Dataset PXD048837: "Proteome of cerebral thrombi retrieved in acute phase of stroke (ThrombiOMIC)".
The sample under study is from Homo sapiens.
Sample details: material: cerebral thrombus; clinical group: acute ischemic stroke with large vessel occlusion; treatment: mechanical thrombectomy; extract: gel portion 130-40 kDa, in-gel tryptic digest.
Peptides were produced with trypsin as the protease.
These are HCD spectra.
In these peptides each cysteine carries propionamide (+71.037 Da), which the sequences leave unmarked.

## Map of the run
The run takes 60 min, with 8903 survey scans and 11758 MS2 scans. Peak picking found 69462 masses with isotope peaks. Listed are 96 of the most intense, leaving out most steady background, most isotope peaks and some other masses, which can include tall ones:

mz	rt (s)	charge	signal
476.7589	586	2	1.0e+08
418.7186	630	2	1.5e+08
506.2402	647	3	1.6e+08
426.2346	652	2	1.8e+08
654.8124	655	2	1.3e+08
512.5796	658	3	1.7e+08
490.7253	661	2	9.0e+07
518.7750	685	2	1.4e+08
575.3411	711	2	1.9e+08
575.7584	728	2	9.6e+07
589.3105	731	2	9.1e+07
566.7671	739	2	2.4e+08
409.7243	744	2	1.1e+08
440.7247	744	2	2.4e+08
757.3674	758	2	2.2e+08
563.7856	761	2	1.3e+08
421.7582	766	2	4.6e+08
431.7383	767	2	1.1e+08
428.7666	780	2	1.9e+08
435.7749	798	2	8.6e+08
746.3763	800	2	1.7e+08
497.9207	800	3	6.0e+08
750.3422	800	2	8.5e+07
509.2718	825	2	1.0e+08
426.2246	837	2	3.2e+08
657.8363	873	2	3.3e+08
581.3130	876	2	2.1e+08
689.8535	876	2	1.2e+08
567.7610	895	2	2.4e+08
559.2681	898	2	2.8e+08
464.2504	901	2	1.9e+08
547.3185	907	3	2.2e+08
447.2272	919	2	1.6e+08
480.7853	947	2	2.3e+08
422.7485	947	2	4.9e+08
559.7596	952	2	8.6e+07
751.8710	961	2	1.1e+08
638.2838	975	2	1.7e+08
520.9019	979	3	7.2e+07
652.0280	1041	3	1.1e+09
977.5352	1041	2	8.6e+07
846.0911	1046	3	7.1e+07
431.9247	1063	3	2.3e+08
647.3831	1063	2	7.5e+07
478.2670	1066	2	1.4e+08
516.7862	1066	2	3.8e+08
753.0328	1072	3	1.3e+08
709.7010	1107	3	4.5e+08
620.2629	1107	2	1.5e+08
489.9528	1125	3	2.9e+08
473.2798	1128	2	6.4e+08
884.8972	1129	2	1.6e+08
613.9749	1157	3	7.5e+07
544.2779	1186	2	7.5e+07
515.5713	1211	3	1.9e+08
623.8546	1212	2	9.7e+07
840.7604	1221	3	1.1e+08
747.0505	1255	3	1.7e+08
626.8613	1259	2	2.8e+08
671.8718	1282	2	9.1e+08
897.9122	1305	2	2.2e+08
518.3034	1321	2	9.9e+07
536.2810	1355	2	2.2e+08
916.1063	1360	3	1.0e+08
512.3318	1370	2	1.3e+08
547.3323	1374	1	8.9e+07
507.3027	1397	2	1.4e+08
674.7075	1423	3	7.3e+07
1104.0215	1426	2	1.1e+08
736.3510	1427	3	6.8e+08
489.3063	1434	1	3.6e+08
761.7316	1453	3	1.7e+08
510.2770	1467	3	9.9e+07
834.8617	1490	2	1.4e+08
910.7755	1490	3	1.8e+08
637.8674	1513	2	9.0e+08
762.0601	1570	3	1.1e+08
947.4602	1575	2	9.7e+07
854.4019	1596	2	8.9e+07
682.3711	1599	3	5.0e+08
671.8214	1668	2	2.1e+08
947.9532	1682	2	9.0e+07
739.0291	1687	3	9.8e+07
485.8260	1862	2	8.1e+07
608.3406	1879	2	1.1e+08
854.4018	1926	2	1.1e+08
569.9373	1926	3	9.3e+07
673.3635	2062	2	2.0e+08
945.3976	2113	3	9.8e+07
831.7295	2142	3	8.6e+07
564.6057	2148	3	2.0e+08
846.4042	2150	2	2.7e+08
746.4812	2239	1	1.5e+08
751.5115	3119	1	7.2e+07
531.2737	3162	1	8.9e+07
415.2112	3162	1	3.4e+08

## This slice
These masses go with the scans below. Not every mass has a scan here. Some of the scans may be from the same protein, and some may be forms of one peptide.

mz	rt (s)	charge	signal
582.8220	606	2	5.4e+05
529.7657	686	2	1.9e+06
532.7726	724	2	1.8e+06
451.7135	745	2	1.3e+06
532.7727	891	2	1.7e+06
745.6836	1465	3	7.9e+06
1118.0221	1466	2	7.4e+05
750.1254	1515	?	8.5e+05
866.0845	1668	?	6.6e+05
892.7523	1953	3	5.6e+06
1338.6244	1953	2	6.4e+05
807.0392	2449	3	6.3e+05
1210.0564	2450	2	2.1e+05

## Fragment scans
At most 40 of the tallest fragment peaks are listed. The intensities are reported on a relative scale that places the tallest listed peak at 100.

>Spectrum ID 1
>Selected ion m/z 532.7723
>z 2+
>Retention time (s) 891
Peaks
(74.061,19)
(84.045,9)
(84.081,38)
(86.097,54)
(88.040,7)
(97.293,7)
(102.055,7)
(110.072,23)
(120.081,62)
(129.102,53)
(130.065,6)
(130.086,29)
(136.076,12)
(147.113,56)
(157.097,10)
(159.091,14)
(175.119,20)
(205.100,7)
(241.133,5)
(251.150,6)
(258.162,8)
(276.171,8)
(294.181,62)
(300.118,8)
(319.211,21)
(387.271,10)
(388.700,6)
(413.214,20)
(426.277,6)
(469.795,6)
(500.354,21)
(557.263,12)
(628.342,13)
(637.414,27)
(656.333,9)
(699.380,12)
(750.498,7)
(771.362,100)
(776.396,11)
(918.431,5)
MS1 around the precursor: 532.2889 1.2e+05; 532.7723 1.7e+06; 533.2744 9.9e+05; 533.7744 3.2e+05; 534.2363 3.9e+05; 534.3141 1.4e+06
Assignments:
m/z 147.113: y1
m/z 294.181: y2
m/z 413.214: b3
m/z 557.263: b5
m/z 656.333: b6
m/z 771.362: b7
m/z 918.431: b8
m/z 129.102: y1-H2O
m/z 130.086: y1-NH3
m/z 276.171: y2-H2O
m/z 628.342: a6
m/z 84.081: immonium K-NH3
m/z 86.097: immonium L/I
m/z 88.040: immonium D
m/z 120.081: immonium F
Proposed sequence: [Formyl]-RLDGSVDFK
Confidence in the match: 70%

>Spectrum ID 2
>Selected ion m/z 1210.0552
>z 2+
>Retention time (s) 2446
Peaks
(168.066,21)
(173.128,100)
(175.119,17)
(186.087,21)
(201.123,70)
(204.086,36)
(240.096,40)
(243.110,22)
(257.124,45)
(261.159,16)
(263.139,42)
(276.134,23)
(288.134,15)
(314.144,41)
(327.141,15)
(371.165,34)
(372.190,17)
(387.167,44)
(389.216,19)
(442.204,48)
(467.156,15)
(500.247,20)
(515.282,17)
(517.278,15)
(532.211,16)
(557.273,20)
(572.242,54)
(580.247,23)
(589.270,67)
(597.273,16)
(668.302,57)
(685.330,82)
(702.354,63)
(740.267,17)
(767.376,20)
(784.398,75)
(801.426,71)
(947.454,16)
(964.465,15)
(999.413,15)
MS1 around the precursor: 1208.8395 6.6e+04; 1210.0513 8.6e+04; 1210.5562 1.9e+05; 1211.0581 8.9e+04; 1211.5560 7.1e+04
Assignments:
m/z 186.087: b2
m/z 314.144: b3
m/z 442.204: b4
m/z 589.270: b5
m/z 702.354: b6
m/z 801.426: b7
m/z 572.242: b5-NH3
m/z 685.330: b6-NH3
m/z 784.398: b7-NH3
m/z 947.454: b8-NH3
m/z 371.165: internal NQQ
m/z 389.216: internal QFL
m/z 467.156: internal YCE
m/z 517.278: internal QQFL
Proposed sequence: ANQQFLVYCEIDGSGNGWTVF
Confidence in the match: 90%

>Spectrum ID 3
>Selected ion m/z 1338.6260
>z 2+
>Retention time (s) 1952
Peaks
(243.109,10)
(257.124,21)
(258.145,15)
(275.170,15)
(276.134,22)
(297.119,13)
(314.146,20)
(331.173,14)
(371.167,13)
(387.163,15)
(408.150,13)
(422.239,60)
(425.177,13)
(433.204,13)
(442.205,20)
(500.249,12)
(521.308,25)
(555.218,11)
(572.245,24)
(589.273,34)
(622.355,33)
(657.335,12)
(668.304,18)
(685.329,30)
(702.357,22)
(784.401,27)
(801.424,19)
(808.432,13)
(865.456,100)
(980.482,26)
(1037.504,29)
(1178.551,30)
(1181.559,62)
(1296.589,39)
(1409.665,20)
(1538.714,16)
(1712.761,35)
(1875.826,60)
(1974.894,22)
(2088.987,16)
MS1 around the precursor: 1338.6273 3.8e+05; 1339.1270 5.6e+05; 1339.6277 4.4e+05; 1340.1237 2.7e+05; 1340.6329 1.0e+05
Compared with scan 2, the neutral mass is about 257.14 Da heavier. Recurring here: that scan's b3, b4, b5, b6 and b7.
Assignments:
m/z 275.170: y2
m/z 422.239: y3
m/z 521.308: y4
m/z 622.355: y5
m/z 808.432: y6
m/z 865.456: y7
m/z 980.482: y8
m/z 1037.504: y9
m/z 1181.559: y11
m/z 1296.589: y12
m/z 1409.665: y13
m/z 1538.714: y14
m/z 1712.761: y15
m/z 1875.826: y16
m/z 1974.894: y17
m/z 314.146: b3
m/z 442.205: b4
m/z 589.273: b5
m/z 702.357: b6
m/z 801.424: b7
m/z 258.145: y2-NH3
m/z 297.119: b3-NH3
m/z 425.177: b4-NH3
m/z 572.245: b5-NH3
m/z 685.329: b6-NH3
m/z 784.401: b7-NH3
m/z 243.109: internal NQ
m/z 257.124: internal QQ
m/z 276.134: internal QF
m/z 371.167: internal NQQ
Proposed sequence: ANQQFLVYCEIDGSGN[Deamidated]GWTVFQK
Confidence in the match: 99%

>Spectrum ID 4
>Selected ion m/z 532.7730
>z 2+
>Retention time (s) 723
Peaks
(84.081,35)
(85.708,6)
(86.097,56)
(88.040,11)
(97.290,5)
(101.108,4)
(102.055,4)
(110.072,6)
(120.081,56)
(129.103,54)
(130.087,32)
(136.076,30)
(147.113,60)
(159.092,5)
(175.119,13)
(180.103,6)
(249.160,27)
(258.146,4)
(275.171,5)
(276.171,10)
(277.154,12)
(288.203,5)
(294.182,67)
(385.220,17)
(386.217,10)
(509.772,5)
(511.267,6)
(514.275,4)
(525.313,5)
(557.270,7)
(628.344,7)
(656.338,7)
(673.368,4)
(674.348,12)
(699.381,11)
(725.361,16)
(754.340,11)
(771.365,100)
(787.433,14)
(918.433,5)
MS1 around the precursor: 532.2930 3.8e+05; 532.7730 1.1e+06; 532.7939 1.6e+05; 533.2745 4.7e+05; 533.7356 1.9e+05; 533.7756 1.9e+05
Assignments:
m/z 147.113: y1
m/z 294.182: y2
m/z 385.220: b3
m/z 557.270: b5
m/z 656.338: b6
m/z 771.365: b7
m/z 918.433: b8
m/z 129.103: y1-H2O
m/z 130.087: y1-NH3
m/z 276.171: y2-H2O
m/z 277.154: y2-NH3
m/z 754.340: b7-NH3
m/z 628.344: a6
m/z 84.081: immonium K-NH3
m/z 86.097: immonium L/I
m/z 88.040: immonium D
m/z 101.108: immonium K
m/z 120.081: immonium F
Proposed sequence: RLDGS[Formyl]VDFK
Confidence in the match: 85%

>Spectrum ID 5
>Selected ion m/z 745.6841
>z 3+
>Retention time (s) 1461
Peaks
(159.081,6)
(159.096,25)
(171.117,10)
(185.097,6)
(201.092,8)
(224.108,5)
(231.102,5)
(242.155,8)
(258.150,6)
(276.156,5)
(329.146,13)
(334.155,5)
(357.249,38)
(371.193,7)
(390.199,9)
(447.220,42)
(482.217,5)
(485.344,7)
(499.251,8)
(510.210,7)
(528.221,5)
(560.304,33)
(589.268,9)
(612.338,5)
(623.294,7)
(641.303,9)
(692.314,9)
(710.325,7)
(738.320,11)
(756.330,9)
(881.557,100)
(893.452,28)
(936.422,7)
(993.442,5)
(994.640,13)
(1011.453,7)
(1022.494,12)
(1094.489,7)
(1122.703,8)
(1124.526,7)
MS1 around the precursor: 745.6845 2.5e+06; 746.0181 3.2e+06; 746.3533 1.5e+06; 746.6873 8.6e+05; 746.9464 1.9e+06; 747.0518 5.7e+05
Assignments:
m/z 276.156: y2
m/z 390.199: y3
m/z 447.220: y4
m/z 560.304: y5
m/z 893.452: y7
m/z 1022.494: y8
m/z 528.221: b5
m/z 641.303: b6
m/z 756.330: b7
m/z 1011.453: b10
m/z 510.210: b5-H2O
m/z 623.294: b6-H2O
m/z 738.320: b7-H2O
m/z 936.422: b9-H2O
m/z 993.442: b10-H2O
m/z 1094.489: b11-H2O
Proposed sequence: EGFGHLS[Formyl]PTGTTEFWLGNEK
Confidence in the match: 85%

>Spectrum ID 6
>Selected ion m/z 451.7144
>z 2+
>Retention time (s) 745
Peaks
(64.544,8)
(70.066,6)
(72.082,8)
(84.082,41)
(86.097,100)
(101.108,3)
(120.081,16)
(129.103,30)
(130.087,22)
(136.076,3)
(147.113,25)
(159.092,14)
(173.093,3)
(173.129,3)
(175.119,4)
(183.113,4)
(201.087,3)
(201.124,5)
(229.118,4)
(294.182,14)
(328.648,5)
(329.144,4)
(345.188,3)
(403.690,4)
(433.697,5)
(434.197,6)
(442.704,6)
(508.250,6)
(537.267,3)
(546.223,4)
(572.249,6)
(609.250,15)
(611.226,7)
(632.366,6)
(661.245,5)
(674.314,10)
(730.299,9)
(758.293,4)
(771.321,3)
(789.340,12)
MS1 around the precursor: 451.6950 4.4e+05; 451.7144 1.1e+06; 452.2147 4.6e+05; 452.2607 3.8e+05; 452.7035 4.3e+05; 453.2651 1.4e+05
Relative to scan 4, this peptide measures about 162.12 Da lighter. Shared peaks include scan 4's y1 and y2. Shifted by that mass: scan 4's b7 to 609.250 (b6 here).
Assignments:
m/z 147.113: y1
m/z 294.182: y2
m/z 674.314: y6
m/z 789.340: y7
m/z 229.118: b2
m/z 609.250: b6
m/z 129.103: y1-H2O
m/z 130.087: y1-NH3
m/z 329.144: y6-NH3 2+
m/z 201.124: a2
m/z 72.082: immonium V
m/z 84.082: immonium K-NH3
m/z 86.097: immonium L/I
m/z 101.108: immonium K
m/z 120.081: immonium F
Proposed sequence: LDGSVDFK with a sodium ion in place of a proton (+21.982 Da) (unlocalised)
Confidence in the match: 90%

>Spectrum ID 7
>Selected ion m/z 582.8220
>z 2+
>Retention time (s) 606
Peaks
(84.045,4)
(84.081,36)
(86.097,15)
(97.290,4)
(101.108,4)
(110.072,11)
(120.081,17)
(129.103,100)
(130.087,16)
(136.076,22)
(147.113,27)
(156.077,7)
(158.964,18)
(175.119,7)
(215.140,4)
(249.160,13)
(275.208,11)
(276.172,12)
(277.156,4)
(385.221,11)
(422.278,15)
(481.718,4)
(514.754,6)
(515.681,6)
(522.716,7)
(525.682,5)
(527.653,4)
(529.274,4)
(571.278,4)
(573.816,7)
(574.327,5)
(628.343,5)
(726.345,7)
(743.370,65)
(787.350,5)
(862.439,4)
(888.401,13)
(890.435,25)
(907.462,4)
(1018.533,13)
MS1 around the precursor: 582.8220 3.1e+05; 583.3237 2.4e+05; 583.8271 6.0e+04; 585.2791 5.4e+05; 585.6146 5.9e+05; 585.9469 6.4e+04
Compared with scan 4, the neutral mass is about 100.10 Da heavier. The peaks in common include that scan's b3 and y1. Shifted by that mass: scan 4's b8 to 1018.533 (b9 here).
Assignments:
m/z 147.113: y1
m/z 275.208: y2
m/z 422.278: y3
m/z 385.221: b3
m/z 529.274: b5
m/z 628.343: b6
m/z 743.370: b7
m/z 890.435: b8
m/z 1018.533: b9
m/z 129.103: y1-H2O
m/z 130.087: y1-NH3
m/z 726.345: b7-NH3
m/z 862.439: a8
m/z 573.816: p-H2O 2+
m/z 276.172: internal FK
m/z 84.081: immonium K-NH3
m/z 86.097: immonium L/I
m/z 101.108: immonium K
m/z 120.081: immonium F
Proposed sequence: RLDGSVDFKK
Confidence in the match: 99%

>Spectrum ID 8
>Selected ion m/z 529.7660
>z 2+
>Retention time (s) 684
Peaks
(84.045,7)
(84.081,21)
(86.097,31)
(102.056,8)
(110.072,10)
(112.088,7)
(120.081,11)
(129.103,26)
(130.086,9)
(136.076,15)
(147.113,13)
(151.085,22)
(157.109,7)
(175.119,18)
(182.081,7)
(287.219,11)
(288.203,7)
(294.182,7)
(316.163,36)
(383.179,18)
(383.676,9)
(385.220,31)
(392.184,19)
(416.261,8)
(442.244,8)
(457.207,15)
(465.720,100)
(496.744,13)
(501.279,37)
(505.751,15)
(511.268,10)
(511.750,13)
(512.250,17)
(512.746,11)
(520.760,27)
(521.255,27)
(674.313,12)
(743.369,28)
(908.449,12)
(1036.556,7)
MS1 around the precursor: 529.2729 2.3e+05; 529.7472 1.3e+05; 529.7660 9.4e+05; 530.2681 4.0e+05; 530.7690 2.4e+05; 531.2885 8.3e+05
Against scan 6, this peptide measures about 156.10 Da heavier. Recurring here: that scan's y1, y2 and y6. Moved by the same mass: scan 6's b2 to 385.220 (b3 here).
Assignments:
m/z 147.113: y1
m/z 294.182: y2
m/z 674.313: y6
m/z 385.220: b3
m/z 442.244: b4
m/z 383.179: b7 2+
m/z 129.103: y1-H2O
m/z 130.086: y1-NH3
m/z 511.268: b5-H2O
m/z 512.250: b5-NH3
m/z 520.760: p-H2O 2+
m/z 521.255: p-NH3 2+
m/z 84.081: immonium K-NH3
m/z 86.097: immonium L/I
m/z 112.088: immonium R-NH3
m/z 120.081: immonium F
Proposed sequence: RLDGSVDFK and a sodium ion in place of a proton (+21.982 Da), position not fixed by the fragments
Confidence in the match: 90%

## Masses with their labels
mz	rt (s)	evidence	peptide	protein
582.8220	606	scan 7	RLDGSVDFKK	FGG
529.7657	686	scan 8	RLDGSVDFK and a sodium ion in place of a proton (+21.982 Da), position not fixed by the fragments	FGG
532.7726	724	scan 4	RLDGS[Formyl]VDFK	FGG
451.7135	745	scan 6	LDGSVDFK plus a sodium ion in place of a proton (+21.982 Da), site not determined	FGG
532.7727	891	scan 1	[Formyl]-RLDGSVDFK (uncertain)	FGG, if the peptide is right
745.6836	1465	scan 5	EGFGHLS[Formyl]PTGTTEFWLGNEK	FGG
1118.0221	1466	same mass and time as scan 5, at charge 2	EGFGHLS[Formyl]PTGTTEFWLGNEK	FGG
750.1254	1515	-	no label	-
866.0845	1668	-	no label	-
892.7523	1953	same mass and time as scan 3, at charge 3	ANQQFLVYCEIDGSGN[Deamidated]GWTVFQK	FGG
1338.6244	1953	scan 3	ANQQFLVYCEIDGSGN[Deamidated]GWTVFQK	FGG
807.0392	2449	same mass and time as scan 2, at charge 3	ANQQFLVYCEIDGSGNGWTVF	FGG
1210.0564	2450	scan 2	ANQQFLVYCEIDGSGNGWTVF	FGG

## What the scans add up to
- Scans 2, 3, 4, 5, 6, 7 and 8: 6 peptides of Fibrinogen gamma chain (FGG, P02679). These scans cover residues 200-232 and 239-258 of its 453 residues. Scan 1 may belong here too.